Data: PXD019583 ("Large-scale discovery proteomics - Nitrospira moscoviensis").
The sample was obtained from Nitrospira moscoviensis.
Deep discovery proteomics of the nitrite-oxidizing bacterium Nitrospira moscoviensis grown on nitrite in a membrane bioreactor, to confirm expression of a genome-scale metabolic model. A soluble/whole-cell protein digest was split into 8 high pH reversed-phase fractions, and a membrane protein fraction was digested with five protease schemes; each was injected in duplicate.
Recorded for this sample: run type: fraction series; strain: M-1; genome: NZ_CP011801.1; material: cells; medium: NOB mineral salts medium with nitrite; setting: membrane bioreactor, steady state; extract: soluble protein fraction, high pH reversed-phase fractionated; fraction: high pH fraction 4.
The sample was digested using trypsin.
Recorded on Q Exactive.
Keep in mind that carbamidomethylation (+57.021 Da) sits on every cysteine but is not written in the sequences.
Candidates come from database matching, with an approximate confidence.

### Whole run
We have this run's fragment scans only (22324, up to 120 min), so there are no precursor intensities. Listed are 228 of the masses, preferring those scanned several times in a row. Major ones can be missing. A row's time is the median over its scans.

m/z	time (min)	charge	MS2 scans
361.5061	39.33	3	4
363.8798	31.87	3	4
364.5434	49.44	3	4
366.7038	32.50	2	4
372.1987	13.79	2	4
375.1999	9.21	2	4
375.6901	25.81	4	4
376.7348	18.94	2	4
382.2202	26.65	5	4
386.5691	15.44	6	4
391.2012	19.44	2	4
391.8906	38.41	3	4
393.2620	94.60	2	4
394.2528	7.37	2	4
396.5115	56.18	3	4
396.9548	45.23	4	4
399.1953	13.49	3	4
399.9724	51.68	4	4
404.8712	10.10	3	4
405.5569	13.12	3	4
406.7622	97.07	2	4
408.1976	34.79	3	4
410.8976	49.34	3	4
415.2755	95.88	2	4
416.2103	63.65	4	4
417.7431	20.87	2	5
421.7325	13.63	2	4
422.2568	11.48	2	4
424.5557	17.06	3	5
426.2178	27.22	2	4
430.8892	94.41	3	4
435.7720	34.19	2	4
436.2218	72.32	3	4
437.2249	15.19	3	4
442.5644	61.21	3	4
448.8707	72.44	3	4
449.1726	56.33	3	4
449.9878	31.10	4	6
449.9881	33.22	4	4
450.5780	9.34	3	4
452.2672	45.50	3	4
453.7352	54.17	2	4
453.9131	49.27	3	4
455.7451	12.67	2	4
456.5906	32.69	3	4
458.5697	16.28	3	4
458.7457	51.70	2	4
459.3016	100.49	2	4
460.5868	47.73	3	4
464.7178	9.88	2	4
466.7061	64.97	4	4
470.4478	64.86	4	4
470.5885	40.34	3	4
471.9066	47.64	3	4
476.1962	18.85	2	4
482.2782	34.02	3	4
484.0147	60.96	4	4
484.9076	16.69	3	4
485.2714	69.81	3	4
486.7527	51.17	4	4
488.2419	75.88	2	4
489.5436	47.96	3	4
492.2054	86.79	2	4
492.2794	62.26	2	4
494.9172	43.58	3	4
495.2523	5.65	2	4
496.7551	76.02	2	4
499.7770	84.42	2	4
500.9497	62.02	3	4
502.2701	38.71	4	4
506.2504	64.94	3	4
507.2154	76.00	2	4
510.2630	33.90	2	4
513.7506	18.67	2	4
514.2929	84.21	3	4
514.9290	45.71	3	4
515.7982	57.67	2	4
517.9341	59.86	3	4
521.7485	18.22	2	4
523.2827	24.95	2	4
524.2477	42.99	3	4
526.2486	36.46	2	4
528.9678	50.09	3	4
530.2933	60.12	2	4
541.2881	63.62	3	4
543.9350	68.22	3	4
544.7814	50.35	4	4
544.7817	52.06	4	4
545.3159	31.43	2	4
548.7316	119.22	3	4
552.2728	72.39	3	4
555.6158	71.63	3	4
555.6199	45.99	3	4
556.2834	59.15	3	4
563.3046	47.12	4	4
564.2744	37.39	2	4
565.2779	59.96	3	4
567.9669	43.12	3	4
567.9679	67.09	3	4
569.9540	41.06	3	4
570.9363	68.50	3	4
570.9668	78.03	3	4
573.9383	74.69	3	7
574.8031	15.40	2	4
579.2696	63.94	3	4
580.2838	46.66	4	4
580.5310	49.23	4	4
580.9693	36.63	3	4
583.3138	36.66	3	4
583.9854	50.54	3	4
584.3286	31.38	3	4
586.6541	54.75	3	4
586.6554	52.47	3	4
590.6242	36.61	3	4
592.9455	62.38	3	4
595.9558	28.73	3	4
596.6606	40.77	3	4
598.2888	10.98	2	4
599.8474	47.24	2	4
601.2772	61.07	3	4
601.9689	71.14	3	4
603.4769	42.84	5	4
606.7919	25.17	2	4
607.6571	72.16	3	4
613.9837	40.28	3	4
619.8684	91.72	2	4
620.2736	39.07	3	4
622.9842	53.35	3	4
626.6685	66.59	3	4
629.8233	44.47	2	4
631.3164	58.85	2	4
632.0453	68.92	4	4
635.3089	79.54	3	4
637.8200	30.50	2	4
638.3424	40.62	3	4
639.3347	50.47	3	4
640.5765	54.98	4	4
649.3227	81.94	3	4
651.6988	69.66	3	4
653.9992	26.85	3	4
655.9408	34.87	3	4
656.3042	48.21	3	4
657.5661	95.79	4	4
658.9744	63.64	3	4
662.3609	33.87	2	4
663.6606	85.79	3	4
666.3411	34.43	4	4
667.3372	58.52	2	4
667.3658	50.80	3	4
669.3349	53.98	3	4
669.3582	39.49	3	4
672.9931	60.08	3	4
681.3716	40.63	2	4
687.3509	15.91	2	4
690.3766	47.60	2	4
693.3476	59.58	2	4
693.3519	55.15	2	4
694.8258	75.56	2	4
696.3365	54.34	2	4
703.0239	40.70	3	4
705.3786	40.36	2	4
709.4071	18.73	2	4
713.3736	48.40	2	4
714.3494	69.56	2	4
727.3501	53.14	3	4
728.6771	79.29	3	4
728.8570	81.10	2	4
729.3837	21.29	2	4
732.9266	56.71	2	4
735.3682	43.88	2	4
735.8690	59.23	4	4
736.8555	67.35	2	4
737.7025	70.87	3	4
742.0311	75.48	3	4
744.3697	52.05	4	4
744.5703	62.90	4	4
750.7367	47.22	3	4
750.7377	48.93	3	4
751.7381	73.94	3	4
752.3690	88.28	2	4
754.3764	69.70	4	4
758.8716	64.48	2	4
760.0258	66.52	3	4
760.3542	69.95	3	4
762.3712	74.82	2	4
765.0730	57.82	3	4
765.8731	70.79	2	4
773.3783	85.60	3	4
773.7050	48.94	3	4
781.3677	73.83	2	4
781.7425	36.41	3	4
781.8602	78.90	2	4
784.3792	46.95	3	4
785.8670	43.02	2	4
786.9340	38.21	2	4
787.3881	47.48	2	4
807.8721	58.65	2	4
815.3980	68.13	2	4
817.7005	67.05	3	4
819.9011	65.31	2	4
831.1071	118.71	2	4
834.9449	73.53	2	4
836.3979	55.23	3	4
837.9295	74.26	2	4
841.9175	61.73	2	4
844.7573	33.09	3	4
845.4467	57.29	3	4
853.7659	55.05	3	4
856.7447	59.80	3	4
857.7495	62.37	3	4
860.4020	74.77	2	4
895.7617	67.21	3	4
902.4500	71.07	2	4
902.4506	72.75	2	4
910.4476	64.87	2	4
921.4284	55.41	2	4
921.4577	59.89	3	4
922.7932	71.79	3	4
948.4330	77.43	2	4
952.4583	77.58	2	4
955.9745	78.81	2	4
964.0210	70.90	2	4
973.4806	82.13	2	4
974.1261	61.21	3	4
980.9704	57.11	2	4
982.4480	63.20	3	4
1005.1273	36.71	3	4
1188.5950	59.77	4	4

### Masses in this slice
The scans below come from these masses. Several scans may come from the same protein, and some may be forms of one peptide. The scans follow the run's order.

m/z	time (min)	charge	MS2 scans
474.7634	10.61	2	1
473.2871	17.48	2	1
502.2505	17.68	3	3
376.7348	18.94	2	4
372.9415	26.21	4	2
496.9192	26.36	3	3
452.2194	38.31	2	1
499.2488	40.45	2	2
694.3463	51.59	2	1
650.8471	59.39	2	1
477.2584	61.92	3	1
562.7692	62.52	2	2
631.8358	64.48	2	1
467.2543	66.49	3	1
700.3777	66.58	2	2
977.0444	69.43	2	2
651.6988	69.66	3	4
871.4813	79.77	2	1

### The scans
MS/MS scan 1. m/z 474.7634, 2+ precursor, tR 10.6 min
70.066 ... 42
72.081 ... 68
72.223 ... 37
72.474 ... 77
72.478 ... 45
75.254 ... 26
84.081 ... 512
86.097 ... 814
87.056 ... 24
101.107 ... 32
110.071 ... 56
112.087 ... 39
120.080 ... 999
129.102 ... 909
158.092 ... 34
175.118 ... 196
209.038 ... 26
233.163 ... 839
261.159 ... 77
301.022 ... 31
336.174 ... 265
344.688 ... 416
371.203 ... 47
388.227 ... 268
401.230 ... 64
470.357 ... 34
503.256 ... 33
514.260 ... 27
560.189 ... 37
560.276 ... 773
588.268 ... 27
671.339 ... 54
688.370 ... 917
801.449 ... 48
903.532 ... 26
Identified fragments:
* 175.118 = y1
* 388.227 = y3
* 503.256 = y4
* 560.276 = y5
* 688.370 = y6
* 344.688 = y6^2
* 801.449 = y7
* 401.230 = y7^2
* 261.159 = b2
* 158.092 = y1-17
* 371.203 = y3-17
* 671.339 = y6-17
* 336.174 = y6-17^2
* 233.163 = a2
* 72.081 = Imm-V
* 84.081 = Imm-K-17
* 86.097 = Imm-L/I
* 87.056 = Imm-N
* 101.107 = Imm-K
* 112.087 = Imm-R-17
* 120.080 = Imm-F
Suggested sequence: FIKGDNVR
How sure: high, 99%
Not ruled out: nothing close
Source protein: Transcription termination/antitermination protein NusG (nusG, A0A0K2G9J3)

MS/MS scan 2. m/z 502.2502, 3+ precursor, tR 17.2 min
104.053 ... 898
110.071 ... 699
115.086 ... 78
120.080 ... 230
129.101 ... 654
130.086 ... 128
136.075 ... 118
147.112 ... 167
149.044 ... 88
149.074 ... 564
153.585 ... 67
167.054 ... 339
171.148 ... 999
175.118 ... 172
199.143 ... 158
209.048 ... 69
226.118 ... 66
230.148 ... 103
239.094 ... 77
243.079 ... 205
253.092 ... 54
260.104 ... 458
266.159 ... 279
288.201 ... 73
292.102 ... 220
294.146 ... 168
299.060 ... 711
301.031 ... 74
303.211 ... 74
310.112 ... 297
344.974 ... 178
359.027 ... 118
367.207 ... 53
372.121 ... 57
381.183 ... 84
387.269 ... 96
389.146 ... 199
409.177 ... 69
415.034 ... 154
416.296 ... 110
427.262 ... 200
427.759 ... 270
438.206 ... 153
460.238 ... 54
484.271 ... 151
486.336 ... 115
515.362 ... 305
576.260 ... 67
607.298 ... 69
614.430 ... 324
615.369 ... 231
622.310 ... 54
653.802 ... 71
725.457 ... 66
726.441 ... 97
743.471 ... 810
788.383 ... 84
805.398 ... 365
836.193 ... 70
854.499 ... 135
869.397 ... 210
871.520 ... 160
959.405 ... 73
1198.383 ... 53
Identified fragments:
* 147.112 = y1
* 294.146 = y2
* 869.397 = y7
* 653.802 = y11^2
* 199.143 = b2
* 367.207 = b7^2
* 129.101 = y1-18
* 130.086 = y1-17
* 230.148 = y2-64
* 460.238 = y4-64
* 805.398 = y7-64
* 171.148 = a2
* 310.112 = internal-GDH
* 381.183 = internal-DHK
* 438.206 = internal-GDHK
* 576.260 = internal-PTFTE
* 104.053 = Imm-M
* 110.071 = Imm-H
* 120.080 = Imm-F
Suggested sequence: VVGDHKPTFTEM[Oxidation]K
How sure: fairly high, 90%
Not ruled out: nothing close
Source protein: Putative regulatory protein FmdB zinc ribbon domain-containing protein (NITMOv2_1099, A0A0K2G9B5)
Probably co-isolated: MQEVVLRK (2+, m/z 501.79): b2 260.104, y2 303.211, b3 389.146, y3 416.296, y4 515.362, y5 614.430, y6 743.471

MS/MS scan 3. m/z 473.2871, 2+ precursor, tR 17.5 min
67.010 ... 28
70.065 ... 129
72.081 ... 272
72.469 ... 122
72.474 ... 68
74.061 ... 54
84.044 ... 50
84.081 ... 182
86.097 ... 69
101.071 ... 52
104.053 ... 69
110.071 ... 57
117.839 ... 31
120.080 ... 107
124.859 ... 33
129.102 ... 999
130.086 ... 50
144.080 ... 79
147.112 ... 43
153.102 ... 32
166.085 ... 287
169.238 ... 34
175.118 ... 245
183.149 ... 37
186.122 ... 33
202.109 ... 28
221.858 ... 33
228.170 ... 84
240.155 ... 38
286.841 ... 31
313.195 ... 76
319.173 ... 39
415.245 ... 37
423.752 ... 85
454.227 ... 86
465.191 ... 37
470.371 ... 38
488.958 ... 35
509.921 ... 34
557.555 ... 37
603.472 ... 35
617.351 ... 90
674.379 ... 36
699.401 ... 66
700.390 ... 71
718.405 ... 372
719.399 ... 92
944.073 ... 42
Identified fragments:
* 175.118 = y1
* 617.351 = y5
* 718.405 = y6
* 423.752 = y7^2
* 228.170 = b2
* 700.390 = y6-18
* 415.245 = y7-17^2
* 313.195 = b6-17^2
* 72.081 = Imm-V
* 74.061 = Imm-T
* 84.044 = Imm-E-18
* 84.081 = Imm-K-17
* 86.097 = Imm-L/I
Suggested sequence: VKTSLLER
How sure: high, 98%
Not ruled out: nothing close
Source protein: Transcription termination/antitermination protein NusG (nusG, A0A0K2G9J3)

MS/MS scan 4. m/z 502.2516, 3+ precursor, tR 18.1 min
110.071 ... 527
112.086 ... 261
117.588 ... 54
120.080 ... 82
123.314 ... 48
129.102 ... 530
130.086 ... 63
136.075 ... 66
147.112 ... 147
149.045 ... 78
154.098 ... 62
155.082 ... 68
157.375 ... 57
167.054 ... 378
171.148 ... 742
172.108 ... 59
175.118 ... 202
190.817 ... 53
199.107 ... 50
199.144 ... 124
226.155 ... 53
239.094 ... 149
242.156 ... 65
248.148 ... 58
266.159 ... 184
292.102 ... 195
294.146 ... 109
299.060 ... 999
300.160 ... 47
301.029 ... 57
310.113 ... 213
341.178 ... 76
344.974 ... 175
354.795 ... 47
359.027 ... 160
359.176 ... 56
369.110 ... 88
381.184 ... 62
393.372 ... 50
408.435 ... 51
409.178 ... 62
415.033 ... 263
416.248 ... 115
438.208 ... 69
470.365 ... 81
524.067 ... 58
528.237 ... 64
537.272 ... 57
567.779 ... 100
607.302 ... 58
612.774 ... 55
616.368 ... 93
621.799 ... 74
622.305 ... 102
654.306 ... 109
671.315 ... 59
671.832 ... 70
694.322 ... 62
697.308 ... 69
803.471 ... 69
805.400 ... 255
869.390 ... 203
Same precursor as scan 2. Shared peaks include scan 2's b2, y1, y2 and y7.
Identified fragments:
* 147.112 = y1
* 294.146 = y2
* 671.315 = y5
* 869.390 = y7
* 567.779 = y9^2
* 199.144 = b2
* 129.102 = y1-18
* 130.086 = y1-17
* 607.302 = y5-64
* 805.400 = y7-64
* 694.322 = y12-18^2
* 171.148 = a2
* 310.113 = internal-GDH
* 381.184 = internal-DHK
* 409.178 = internal-VGDH
* 438.208 = internal-GDHK
* 110.071 = Imm-H
* 120.080 = Imm-F
Suggested sequence: VVGDHKPTFTEM[Oxidation]K
How sure: high, 99%
Not ruled out: nothing close
Source protein: Putative regulatory protein FmdB zinc ribbon domain-containing protein (NITMOv2_1099, A0A0K2G9B5)

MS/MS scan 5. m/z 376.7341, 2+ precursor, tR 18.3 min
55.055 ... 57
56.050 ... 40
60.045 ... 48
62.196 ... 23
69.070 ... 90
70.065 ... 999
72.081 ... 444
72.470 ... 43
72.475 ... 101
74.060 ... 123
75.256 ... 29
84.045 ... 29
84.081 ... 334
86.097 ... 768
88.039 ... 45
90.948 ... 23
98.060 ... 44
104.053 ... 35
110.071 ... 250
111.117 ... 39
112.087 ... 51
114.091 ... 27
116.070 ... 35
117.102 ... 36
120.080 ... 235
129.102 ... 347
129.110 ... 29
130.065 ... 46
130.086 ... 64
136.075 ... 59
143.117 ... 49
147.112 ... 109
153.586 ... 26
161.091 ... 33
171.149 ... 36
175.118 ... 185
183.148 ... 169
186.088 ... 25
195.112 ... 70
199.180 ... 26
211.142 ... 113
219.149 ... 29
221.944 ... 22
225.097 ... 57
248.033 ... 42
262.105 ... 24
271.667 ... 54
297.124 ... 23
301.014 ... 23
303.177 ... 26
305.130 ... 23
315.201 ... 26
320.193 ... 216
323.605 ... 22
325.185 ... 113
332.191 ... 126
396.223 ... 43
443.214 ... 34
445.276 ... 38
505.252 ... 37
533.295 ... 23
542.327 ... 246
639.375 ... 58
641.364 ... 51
Identified fragments:
* 147.112 = y1
* 332.191 = y3
* 445.276 = y4
* 542.327 = y5
* 271.667 = y5^2
* 639.375 = y6
* 320.193 = y6^2
* 211.142 = b2
* 129.102 = y1-18
* 130.086 = y1-17
* 183.148 = a2
* 186.088 = internal-NA
* 195.112 = internal-PP
* 325.185 = internal-PLN
* 396.223 = internal-PLNA
* 70.065 = Imm-P
* 84.081 = Imm-K-17
* 86.097 = Imm-L/I
Suggested sequence: LPPLNAK
How sure: high, 99%
Not ruled out: nothing close
Source protein: Putative regulatory protein FmdB zinc ribbon domain-containing protein (NITMOv2_1099, A0A0K2G9B5)

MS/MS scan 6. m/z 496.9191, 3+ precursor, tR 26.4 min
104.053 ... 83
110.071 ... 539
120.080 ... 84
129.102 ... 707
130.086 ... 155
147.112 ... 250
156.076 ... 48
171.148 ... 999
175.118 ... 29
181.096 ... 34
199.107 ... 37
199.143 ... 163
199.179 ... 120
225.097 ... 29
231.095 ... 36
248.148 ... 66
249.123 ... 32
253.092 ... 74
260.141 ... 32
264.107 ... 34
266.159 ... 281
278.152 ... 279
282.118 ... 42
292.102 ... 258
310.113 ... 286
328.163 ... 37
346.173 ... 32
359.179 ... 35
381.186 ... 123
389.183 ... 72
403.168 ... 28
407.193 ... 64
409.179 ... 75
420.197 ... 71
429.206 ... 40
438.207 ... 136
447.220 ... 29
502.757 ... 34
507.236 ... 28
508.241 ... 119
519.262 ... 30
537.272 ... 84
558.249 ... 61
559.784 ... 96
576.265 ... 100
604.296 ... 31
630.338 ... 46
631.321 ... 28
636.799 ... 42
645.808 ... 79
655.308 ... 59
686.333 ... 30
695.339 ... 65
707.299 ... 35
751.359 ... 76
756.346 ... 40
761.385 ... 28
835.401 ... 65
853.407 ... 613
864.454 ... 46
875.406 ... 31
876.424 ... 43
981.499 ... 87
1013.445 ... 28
Relative to scan 2, this peptide measures about 15.99 Da lighter. The peaks in common include that scan's b2 and y1. Moved by the same mass, divided by the ion's charge: that scan's y2 to 278.152, y7 to 853.407, y11^2 to 645.808.
Identified fragments:
* 147.112 = y1
* 278.152 = y2
* 407.193 = y3
* 508.241 = y4
* 655.308 = y5
* 853.407 = y7
* 559.784 = y9^2
* 645.808 = y11^2
* 695.339 = y12^2
* 199.143 = b2
* 129.102 = y1-18
* 130.086 = y1-17
* 260.141 = y2-18
* 389.183 = y3-18
* 835.401 = y7-18
* 636.799 = y11-18^2
* 686.333 = y12-18^2
* 171.148 = a2
* 181.096 = internal-PT-18
* 199.107 = internal-PT
* 225.097 = internal-DH-28
* 231.095 = internal-TE
* 249.123 = internal-TF
* 253.092 = internal-DH
* 266.159 = internal-HK
* 310.113 = internal-GDH
* 328.163 = internal-PTF-18
* 346.173 = internal-PTF
* 381.186 = internal-DHK
* 409.179 = internal-VGDH
* 438.207 = internal-GDHK
* 447.220 = internal-PTFT
* 576.265 = internal-PTFTE
* 707.299 = internal-PTFTEM
* 104.053 = Imm-M
* 110.071 = Imm-H
* 120.080 = Imm-F
Suggested sequence: VVGDHKPTFTEMK
How sure: high, 99%
Not ruled out: nothing close
Source protein: Putative regulatory protein FmdB zinc ribbon domain-containing protein (NITMOv2_1099, A0A0K2G9B5)

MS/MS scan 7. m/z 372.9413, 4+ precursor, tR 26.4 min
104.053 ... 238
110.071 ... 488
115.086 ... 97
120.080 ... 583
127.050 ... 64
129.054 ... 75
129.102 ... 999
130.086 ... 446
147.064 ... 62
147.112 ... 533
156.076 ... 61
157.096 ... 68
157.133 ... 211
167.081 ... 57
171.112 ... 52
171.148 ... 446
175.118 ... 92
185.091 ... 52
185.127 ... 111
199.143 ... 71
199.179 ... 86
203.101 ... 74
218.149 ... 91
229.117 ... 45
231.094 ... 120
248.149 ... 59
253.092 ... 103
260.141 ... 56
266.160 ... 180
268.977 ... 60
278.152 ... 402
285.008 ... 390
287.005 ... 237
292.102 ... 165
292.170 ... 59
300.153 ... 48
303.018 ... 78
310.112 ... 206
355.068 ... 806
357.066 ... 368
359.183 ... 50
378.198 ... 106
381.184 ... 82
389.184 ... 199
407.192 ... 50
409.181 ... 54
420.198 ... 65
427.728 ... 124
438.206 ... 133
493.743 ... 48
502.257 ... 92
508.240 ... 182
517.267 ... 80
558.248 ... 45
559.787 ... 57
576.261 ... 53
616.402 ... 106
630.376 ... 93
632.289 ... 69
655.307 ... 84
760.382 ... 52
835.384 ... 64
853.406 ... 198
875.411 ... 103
The same neutral mass as scan 6, in a different charge state and at about the same time. Recurring here: that scan's b2, y1, y2, y3, y4, y5, y7 and y9^2.
Identified fragments:
* 147.112 = y1
* 278.152 = y2
* 407.192 = y3
* 508.240 = y4
* 655.307 = y5
* 853.406 = y7
* 559.787 = y9^2
* 199.143 = b2
* 129.102 = y1-18
* 130.086 = y1-17
* 260.141 = y2-18
* 389.184 = y3-18
* 171.148 = a2
* 310.112 = internal-GDH
* 381.184 = internal-DHK
* 409.181 = internal-VGDH
* 438.206 = internal-GDHK
* 576.261 = internal-PTFTE
* 104.053 = Imm-M
* 110.071 = Imm-H
* 120.080 = Imm-F
Suggested sequence: VVGDHKPTFTEMK
How sure: high, 99%
Not ruled out: nothing close
Source protein: Putative regulatory protein FmdB zinc ribbon domain-containing protein (NITMOv2_1099, A0A0K2G9B5)

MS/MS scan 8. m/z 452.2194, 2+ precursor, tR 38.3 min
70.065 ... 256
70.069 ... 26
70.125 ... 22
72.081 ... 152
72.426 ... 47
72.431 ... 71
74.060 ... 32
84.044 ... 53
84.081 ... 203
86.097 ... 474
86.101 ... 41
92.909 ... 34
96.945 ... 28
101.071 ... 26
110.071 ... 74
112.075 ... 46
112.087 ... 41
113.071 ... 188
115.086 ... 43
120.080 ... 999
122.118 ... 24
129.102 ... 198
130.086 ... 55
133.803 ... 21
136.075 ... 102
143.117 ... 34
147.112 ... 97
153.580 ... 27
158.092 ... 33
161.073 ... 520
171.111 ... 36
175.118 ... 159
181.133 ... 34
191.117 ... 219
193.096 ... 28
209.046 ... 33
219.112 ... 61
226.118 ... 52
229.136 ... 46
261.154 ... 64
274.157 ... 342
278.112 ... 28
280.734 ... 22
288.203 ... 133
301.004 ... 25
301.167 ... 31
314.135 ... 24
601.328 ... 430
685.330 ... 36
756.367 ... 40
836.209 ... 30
Identified fragments:
* 147.112 = y1
* 261.154 = y2
* 685.330 = y6
* 756.367 = y7
* 219.112 = b2
* 129.102 = y1-18
* 130.086 = y1-17
* 191.117 = a2
* 278.112 = internal-GYG
* 84.081 = Imm-K-17
* 120.080 = Imm-F
* 136.075 = Imm-Y
Suggested sequence: FAGYGFNK
How sure: fairly high, 95%
Not ruled out: nothing close
Source protein: DNA polymerase III subunit alpha (dnaE, A0A0K2GC83)

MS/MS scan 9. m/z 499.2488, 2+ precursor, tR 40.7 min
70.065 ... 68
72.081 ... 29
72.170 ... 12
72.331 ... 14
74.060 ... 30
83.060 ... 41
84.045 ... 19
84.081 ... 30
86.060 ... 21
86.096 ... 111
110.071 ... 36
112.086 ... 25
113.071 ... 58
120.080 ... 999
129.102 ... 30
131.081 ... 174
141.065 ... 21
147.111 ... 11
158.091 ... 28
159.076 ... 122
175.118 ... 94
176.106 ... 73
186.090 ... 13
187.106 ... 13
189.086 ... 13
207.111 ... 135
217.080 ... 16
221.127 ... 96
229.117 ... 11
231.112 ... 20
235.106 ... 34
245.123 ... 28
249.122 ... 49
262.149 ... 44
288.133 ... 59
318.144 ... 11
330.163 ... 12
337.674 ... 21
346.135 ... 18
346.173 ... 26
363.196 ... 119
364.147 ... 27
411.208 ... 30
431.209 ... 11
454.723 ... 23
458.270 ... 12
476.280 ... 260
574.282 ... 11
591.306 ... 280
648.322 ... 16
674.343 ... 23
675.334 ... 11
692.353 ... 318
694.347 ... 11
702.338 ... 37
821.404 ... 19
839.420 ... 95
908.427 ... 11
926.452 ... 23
Identified fragments:
* 175.118 = y1
* 262.149 = y2
* 363.196 = y3
* 476.280 = y4
* 591.306 = y5
* 692.353 = y6
* 839.420 = y7
* 926.452 = y8
* 159.076 = b2
* 158.091 = y1-17
* 245.123 = y2-17
* 346.173 = y3-17
* 458.270 = y4-18
* 574.282 = y5-17
* 674.343 = y6-18
* 337.674 = y6-18^2
* 821.404 = y7-18
* 411.208 = y7-18^2
* 454.723 = y8-18^2
* 141.065 = b2-18
* 288.133 = b3-18
* 131.081 = a2
* 189.086 = internal-TS
* 207.111 = internal-SF-28
* 217.080 = internal-TD
* 221.127 = internal-FT-28
* 229.117 = internal-DL
* 231.112 = internal-FT-18
* 235.106 = internal-SF
* 249.122 = internal-FT
* 330.163 = internal-TDL
* 346.135 = internal-FTD-18
* 364.147 = internal-FTD
* 431.209 = internal-TDLT
* 74.060 = Imm-T
* 86.096 = Imm-L/I
* 112.086 = Imm-R-17
* 120.080 = Imm-F
Suggested sequence: ASFTDLTSR
How sure: high, 99%
Not ruled out: nothing close
Source protein: Putative CRISPR-associated protein Cas8a1/Csx13 (NITMOv2_1505, A0A0K2GAE4)

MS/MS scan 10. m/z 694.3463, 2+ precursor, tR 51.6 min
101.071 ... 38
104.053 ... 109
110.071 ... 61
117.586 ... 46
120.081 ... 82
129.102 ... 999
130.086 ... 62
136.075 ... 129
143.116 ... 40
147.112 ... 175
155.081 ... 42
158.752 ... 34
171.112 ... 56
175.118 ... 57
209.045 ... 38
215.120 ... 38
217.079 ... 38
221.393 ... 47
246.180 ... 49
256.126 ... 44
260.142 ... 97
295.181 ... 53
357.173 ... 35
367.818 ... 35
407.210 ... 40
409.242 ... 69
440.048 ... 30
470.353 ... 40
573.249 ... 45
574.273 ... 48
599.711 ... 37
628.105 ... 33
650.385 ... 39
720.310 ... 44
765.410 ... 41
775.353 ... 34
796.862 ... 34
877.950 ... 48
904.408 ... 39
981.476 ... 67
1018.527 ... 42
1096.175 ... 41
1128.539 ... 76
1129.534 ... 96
Identified fragments:
* 147.112 = y1
* 246.180 = y2
* 409.242 = y3
* 650.385 = y5
* 765.410 = y6
* 981.476 = y8
* 260.142 = b2
* 407.210 = b3
* 129.102 = y1-18
* 130.086 = y1-17
* 357.173 = internal-DQL
* 101.071 = Imm-Q
* 104.053 = Imm-M
* 120.081 = Imm-F
* 136.075 = Imm-Y
Suggested sequence: MKFDTDQLYVK
How sure: high, 99%
Not ruled out: nothing close
Source protein: DNA polymerase III subunit alpha (dnaE, A0A0K2GC83)

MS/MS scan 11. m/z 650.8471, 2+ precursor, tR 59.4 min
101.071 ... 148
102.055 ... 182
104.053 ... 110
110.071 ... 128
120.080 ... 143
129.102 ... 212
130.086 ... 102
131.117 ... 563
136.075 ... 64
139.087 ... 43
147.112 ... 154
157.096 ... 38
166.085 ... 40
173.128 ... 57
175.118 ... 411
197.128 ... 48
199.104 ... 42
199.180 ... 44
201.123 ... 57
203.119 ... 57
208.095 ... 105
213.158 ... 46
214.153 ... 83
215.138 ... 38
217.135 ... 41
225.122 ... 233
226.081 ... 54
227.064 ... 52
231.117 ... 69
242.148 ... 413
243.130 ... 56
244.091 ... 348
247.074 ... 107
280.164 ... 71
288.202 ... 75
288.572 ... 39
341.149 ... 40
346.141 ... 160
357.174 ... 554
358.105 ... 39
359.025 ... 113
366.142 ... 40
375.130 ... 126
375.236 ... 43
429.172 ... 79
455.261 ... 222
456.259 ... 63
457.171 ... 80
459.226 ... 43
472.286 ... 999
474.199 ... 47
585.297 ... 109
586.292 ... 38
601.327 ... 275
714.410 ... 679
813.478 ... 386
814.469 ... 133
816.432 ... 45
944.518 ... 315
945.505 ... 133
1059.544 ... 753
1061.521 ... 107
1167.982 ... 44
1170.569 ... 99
Identified fragments:
* 175.118 = y1
* 288.202 = y2
* 375.236 = y3
* 472.286 = y4
* 601.327 = y5
* 714.410 = y6
* 813.478 = y7
* 944.518 = y8
* 1059.544 = y9
* 242.148 = b2
* 357.174 = b3
* 455.261 = y4-17
* 1170.569 = y10-17
* 585.297 = y10-18^2
* 225.122 = b2-17
* 214.153 = a2
* 173.128 = internal-SL-28
* 201.123 = internal-SL
* 203.119 = internal-MV-28
* 213.158 = internal-VL
* 215.138 = internal-LE-28
* 231.117 = internal-MV
* 243.130 = internal-LE
* 244.091 = internal-QD
* 247.074 = internal-DM
* 346.141 = internal-DMV
* 375.130 = internal-QDM
* 459.226 = internal-DMVL
* 474.199 = internal-QDMV
* 101.071 = Imm-Q
* 102.055 = Imm-E
* 104.053 = Imm-M
Suggested sequence: IQDMVLEPSLR
How sure: high, 99%
Not ruled out: nothing close
Source protein: Probable molybdenum cofactor guanylyltransferase (mobA, A0A0K2GGG3)

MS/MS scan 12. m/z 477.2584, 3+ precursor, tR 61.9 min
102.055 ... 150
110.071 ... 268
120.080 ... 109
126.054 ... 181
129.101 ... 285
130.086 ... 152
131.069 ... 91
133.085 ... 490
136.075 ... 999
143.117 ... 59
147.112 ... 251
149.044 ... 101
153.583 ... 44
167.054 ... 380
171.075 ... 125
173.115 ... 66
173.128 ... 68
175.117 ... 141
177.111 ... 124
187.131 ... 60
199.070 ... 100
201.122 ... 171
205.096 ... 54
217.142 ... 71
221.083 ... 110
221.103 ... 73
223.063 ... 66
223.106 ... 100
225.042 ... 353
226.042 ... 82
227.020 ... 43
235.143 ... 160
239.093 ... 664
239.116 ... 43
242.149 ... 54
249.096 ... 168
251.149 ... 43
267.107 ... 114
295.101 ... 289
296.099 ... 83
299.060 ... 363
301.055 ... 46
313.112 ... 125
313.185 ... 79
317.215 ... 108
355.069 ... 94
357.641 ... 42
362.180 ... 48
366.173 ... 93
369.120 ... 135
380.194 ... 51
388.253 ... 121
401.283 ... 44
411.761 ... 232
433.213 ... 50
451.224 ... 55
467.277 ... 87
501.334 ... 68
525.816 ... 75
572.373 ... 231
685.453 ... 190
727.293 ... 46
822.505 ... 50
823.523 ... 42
Identified fragments:
* 147.112 = y1
* 317.215 = y3
* 388.253 = y4
* 501.334 = y5
* 572.373 = y6
* 685.453 = y7
* 411.761 = y8^2
* 525.816 = y10^2
* 129.101 = y1-18
* 130.086 = y1-17
* 467.277 = y9-18^2
* 199.070 = b2-18
* 727.293 = b6-18
* 102.055 = a1
* 242.149 = internal-IAG
* 313.185 = internal-AIAG
* 366.173 = internal-VEH
* 451.224 = internal-EHLA
* 110.071 = Imm-H
* 136.075 = Imm-Y
Suggested sequence: ESYVEHLAIAGLK
How sure: high, 99%
Not ruled out: nothing close
Source protein: DNA polymerase III subunit alpha (dnaE, A0A0K2GC83)

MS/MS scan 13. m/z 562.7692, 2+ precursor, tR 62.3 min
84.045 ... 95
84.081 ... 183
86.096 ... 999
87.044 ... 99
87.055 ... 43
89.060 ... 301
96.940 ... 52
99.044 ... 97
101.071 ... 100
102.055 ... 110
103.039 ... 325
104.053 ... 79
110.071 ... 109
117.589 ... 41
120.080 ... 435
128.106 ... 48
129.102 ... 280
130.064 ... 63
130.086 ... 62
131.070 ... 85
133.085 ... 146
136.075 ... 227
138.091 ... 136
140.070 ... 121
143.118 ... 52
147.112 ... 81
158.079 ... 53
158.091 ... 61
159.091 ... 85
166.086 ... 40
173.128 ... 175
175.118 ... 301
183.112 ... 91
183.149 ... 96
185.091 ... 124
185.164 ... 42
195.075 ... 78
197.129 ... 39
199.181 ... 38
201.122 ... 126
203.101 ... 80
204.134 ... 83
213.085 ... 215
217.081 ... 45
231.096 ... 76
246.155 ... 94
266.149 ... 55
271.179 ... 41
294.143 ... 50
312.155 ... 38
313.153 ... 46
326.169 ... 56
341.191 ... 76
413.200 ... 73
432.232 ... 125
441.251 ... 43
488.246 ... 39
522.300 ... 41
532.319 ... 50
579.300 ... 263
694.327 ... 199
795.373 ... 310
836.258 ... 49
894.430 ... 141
Identified fragments:
* 175.118 = y1
* 246.155 = y2
* 432.232 = y3
* 579.300 = y4
* 694.327 = y5
* 795.373 = y6
* 231.096 = b2
* 158.091 = y1-17
* 213.085 = b2-18
* 312.155 = b3-18
* 413.200 = b4-18
* 102.055 = a1
* 203.101 = a2
* 84.045 = Imm-E-18
* 120.080 = Imm-F
* 159.091 = Imm-W
Suggested sequence: ETVTDFWAR
How sure: high, 99%
Not ruled out: nothing close
Source protein: Putative CRISPR-associated protein Cas8a1/Csx13 (NITMOv2_1505, A0A0K2GAE4)

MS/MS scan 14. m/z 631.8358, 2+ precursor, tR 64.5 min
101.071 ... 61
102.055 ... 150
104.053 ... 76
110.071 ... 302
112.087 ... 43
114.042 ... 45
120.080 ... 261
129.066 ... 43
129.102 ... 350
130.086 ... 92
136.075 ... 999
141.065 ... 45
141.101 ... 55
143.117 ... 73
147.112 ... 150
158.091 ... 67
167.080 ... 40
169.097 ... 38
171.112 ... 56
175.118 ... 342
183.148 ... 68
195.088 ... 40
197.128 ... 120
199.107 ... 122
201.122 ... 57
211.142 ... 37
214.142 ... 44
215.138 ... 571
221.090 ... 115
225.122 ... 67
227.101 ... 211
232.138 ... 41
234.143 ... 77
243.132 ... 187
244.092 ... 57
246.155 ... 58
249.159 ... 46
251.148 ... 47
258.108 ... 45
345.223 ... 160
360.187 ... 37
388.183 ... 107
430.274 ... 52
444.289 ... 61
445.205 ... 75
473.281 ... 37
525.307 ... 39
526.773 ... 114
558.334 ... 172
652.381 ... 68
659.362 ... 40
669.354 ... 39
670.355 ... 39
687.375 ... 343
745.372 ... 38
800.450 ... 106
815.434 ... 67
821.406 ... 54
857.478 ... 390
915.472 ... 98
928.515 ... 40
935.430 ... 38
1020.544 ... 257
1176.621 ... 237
Identified fragments:
* 175.118 = y1
* 246.155 = y2
* 345.223 = y3
* 444.289 = y4
* 558.334 = y5
* 687.375 = y6
* 800.450 = y7
* 857.478 = y8
* 1020.544 = y9
* 243.132 = b2
* 158.091 = y1-17
* 670.355 = y6-17
* 225.122 = b2-18
* 388.183 = b3-18
* 445.205 = b4-18
* 102.055 = a1
* 215.138 = a2
* 143.117 = internal-GL-28
* 171.112 = internal-GL
* 221.090 = internal-YG
* 244.092 = internal-EN
* 112.087 = Imm-R-17
* 136.075 = Imm-Y
Suggested sequence: ELYGLENVVAR
How sure: high, 99%
Not ruled out: nothing close
Source protein: Putative DNA-binding response regulator in two-component system (yfhA, A0A0K2GCF9)

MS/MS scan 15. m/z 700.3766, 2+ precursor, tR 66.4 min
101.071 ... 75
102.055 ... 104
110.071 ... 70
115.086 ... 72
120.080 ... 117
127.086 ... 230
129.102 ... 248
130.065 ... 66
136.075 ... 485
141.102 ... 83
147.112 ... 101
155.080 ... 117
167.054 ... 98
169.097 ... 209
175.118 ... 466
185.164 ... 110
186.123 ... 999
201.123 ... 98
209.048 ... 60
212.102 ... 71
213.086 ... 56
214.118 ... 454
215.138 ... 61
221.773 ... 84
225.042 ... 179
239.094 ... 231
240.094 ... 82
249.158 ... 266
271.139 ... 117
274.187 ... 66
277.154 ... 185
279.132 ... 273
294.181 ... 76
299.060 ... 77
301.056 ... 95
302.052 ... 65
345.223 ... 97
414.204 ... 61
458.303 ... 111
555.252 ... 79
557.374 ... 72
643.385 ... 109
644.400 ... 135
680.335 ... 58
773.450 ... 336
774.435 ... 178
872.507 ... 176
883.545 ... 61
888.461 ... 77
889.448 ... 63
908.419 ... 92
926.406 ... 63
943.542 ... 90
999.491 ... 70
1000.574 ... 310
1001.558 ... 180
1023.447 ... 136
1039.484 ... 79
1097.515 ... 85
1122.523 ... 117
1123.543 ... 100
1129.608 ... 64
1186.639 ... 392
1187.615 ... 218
Identified fragments:
* 175.118 = y1
* 274.187 = y2
* 345.223 = y3
* 458.303 = y4
* 557.374 = y5
* 644.400 = y6
* 773.450 = y7
* 872.507 = y8
* 943.542 = y9
* 1000.574 = y10
* 1129.608 = y11
* 1186.639 = y12
* 214.118 = b2
* 271.139 = b3
* 186.123 = a2
* 102.055 = Imm-E
Suggested sequence: NVGEGAVESVLAVR
How sure: high, 99%
Not ruled out: nothing close
Source protein: DNA polymerase III subunit alpha (dnaE, A0A0K2GC83)

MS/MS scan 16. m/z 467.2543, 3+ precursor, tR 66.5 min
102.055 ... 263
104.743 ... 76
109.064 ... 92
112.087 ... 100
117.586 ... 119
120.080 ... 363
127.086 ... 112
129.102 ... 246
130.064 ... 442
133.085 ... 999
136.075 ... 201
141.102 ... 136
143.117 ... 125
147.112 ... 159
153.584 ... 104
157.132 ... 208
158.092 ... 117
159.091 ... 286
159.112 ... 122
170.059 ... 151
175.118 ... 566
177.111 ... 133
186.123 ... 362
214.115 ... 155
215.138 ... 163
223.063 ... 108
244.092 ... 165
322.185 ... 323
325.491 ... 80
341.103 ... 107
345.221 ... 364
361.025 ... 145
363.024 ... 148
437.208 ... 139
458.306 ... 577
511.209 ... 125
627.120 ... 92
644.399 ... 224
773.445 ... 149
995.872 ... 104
The same neutral mass as scan 15, at another charge and at about the same time. The peaks in common include scan 15's b2, y1, y3, y4, y6 and y7.
Identified fragments:
* 175.118 = y1
* 345.221 = y3
* 458.306 = y4
* 644.399 = y6
* 773.445 = y7
* 214.115 = b2
* 158.092 = y1-17
* 511.209 = b6-17
* 186.123 = a2
* 244.092 = internal-GEG
* 102.055 = Imm-E
* 112.087 = Imm-R-17
Suggested sequence: NVGEGAVESVLAVR
How sure: fairly high, 90%
Not ruled out: nothing close
Source protein: DNA polymerase III subunit alpha (dnaE, A0A0K2GC83)

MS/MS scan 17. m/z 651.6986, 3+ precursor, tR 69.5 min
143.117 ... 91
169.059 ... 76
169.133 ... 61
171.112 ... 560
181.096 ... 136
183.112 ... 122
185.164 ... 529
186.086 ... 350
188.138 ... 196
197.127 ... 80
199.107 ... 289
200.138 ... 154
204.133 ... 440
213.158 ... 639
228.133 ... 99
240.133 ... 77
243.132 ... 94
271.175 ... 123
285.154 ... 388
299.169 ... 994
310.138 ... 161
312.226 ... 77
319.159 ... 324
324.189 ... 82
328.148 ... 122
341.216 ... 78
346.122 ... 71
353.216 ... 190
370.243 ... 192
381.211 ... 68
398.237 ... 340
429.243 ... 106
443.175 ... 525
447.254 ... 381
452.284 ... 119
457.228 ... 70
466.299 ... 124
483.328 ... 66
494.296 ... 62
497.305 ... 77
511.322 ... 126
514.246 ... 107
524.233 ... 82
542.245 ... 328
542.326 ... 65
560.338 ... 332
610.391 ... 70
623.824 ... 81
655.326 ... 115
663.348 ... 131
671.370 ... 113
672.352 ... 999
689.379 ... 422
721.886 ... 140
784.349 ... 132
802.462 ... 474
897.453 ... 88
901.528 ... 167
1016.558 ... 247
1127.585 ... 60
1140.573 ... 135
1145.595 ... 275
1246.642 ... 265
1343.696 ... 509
Identified fragments:
* 204.133 = y2
* 319.159 = y3
* 447.254 = y4
* 560.338 = y5
* 689.379 = y6
* 802.462 = y7
* 901.528 = y8
* 1016.558 = y9
* 1145.595 = y10
* 1246.642 = y11
* 623.824 = y11^2
* 1343.696 = y12
* 672.352 = y12^2
* 721.886 = y13^2
* 171.112 = b2
* 299.169 = b3
* 398.237 = b4
* 511.322 = b5
* 610.391 = b6
* 429.243 = y4-18
* 542.326 = y5-18
* 671.370 = y6-18
* 1127.585 = y10-18
* 663.348 = y12-18^2
* 381.211 = b4-17
* 494.296 = b5-17
* 143.117 = a2
* 271.175 = a3
* 370.243 = a4
* 483.328 = a5
* 169.133 = internal-VP-28
* 181.096 = internal-PT-18
* 185.164 = internal-VL-28
* 186.086 = internal-GQ
* 197.127 = internal-VP
* 199.107 = internal-PT
* 200.138 = internal-QV-28
* 213.158 = internal-VL
* 228.133 = internal-QV
* 243.132 = internal-IE
* 285.154 = internal-GQV
* 310.138 = internal-PTE-18
* 312.226 = internal-VLV
* 328.148 = internal-PTE
* 341.216 = internal-QVL
* 346.122 = internal-TED
* 443.175 = internal-PTED
* 457.228 = internal-EDVI
* 542.245 = internal-PTEDV
* 655.326 = internal-PTEDVI
Suggested sequence: LGQVLVPTEDVIEIKDGK
How sure: high, 99%
Not ruled out: nothing close
Source protein: Transcription termination/antitermination protein NusG (nusG, A0A0K2G9J3)

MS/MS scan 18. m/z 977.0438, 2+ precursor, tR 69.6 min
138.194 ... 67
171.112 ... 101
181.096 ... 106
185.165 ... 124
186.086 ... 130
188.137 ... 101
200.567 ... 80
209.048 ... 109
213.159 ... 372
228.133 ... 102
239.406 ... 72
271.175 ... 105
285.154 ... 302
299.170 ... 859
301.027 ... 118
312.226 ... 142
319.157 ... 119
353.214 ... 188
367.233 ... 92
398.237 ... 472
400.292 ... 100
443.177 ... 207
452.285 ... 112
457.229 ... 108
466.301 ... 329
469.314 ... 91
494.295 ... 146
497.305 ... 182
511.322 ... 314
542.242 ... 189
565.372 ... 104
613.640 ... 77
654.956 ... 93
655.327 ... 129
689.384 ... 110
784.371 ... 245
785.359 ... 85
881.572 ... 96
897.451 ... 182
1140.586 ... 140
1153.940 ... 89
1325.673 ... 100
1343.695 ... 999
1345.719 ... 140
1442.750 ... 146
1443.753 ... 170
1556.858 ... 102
Same neutral mass as scan 17, at another charge and at about the same time. The peaks in common include scan 17's b2, b3, b4, b5, y3, y6 and y12.
Identified fragments:
* 319.157 = y3
* 689.384 = y6
* 1343.695 = y12
* 1442.750 = y13
* 171.112 = b2
* 299.170 = b3
* 398.237 = b4
* 511.322 = b5
* 1325.673 = y12-18
* 494.295 = b5-17
* 271.175 = a3
* 185.165 = internal-VL-28
* 186.086 = internal-GQ
* 213.159 = internal-VL
* 228.133 = internal-QV
* 285.154 = internal-GQV
* 312.226 = internal-VLV
* 443.177 = internal-PTED
* 457.229 = internal-EDVI
* 542.242 = internal-PTEDV
* 655.327 = internal-PTEDVI
* 1443.753 = y13 isotope
Suggested sequence: LGQVLVPTEDVIEIKDGK
How sure: fairly high, 90%
Not ruled out: nothing close
Source protein: Transcription termination/antitermination protein NusG (nusG, A0A0K2G9J3)

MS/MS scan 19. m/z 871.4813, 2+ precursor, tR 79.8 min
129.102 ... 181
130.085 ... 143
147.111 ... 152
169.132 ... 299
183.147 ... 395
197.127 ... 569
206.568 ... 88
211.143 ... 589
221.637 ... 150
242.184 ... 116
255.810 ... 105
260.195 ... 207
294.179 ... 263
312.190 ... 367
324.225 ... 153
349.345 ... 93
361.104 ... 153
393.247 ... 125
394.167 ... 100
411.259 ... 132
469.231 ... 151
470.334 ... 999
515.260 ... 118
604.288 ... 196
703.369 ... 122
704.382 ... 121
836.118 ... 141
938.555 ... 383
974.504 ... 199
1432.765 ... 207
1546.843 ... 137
Identified fragments:
* 147.111 = y1
* 260.195 = y2
* 470.334 = y4
* 938.555 = y8
* 1432.765 = y12
* 197.127 = b2
* 411.259 = b4
* 703.369 = b6
* 129.102 = y1-18
* 130.085 = y1-17
* 242.184 = y2-18
* 393.247 = b4-18
* 169.132 = a2
* 183.147 = internal-PI-28
* 211.143 = internal-PI
* 294.179 = internal-PIT-18
* 312.190 = internal-PIT
* 324.225 = internal-PIL
* 469.231 = internal-PELE
Suggested sequence: VPITYETPELEPILK
How sure: high, 99%
Not ruled out: nothing close
Source protein: DNA polymerase III subunit alpha (dnaE, A0A0K2GC83)

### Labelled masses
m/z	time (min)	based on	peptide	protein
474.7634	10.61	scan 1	FIKGDNVR	nusG
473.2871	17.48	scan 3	VKTSLLER	nusG
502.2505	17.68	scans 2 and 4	VVGDHKPTFTEM[Oxidation]K	Putative regulatory protein FmdB zinc ribbon domain-containing protein (A0A0K2G9B5)
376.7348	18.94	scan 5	LPPLNAK	Putative regulatory protein FmdB zinc ribbon domain-containing protein (A0A0K2G9B5)
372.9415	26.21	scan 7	VVGDHKPTFTEMK	Putative regulatory protein FmdB zinc ribbon domain-containing protein (A0A0K2G9B5)
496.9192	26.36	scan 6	VVGDHKPTFTEMK	Putative regulatory protein FmdB zinc ribbon domain-containing protein (A0A0K2G9B5)
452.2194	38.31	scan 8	FAGYGFNK	dnaE
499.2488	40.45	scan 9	ASFTDLTSR	Putative CRISPR-associated protein Cas8a1/Csx13 (A0A0K2GAE4)
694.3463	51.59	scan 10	MKFDTDQLYVK	dnaE
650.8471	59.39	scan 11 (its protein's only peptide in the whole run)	IQDMVLEPSLR	mobA (rests on one peptide)
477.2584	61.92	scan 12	ESYVEHLAIAGLK	dnaE
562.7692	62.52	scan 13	ETVTDFWAR	Putative CRISPR-associated protein Cas8a1/Csx13 (A0A0K2GAE4)
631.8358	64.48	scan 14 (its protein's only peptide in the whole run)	ELYGLENVVAR	yfhA (rests on one peptide)
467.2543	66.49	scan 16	NVGEGAVESVLAVR	dnaE
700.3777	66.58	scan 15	NVGEGAVESVLAVR	dnaE
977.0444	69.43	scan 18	LGQVLVPTEDVIEIKDGK	nusG
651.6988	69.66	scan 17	LGQVLVPTEDVIEIKDGK	nusG
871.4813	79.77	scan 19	VPITYETPELEPILK	dnaE

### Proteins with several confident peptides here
- Scans 1, 3, 17 and 18: 3 peptides of Transcription termination/antitermination protein NusG (nusG, A0A0K2G9J3). These scans cover residues 18-25, 35-52 and 125-132 of its 178 residues.
- Scans 2, 4, 5, 6 and 7: 2 peptides of Putative regulatory protein FmdB zinc ribbon domain-containing protein (NITMOv2_1099, A0A0K2G9B5). These scans cover residues 49-61 and 76-82 of its 101 residues.
- Scans 8, 10, 12, 15, 16 and 19: 5 peptides of DNA polymerase III subunit alpha (dnaE, A0A0K2GC83). These scans cover residues 239-249, 298-310, 658-672, 745-752 and 833-846 of its 1153 residues.
- Scans 9 and 13: 2 peptides of Putative CRISPR-associated protein Cas8a1/Csx13 (NITMOv2_1505, A0A0K2GAE4). These scans cover residues 404-412 and 432-440 of its 503 residues.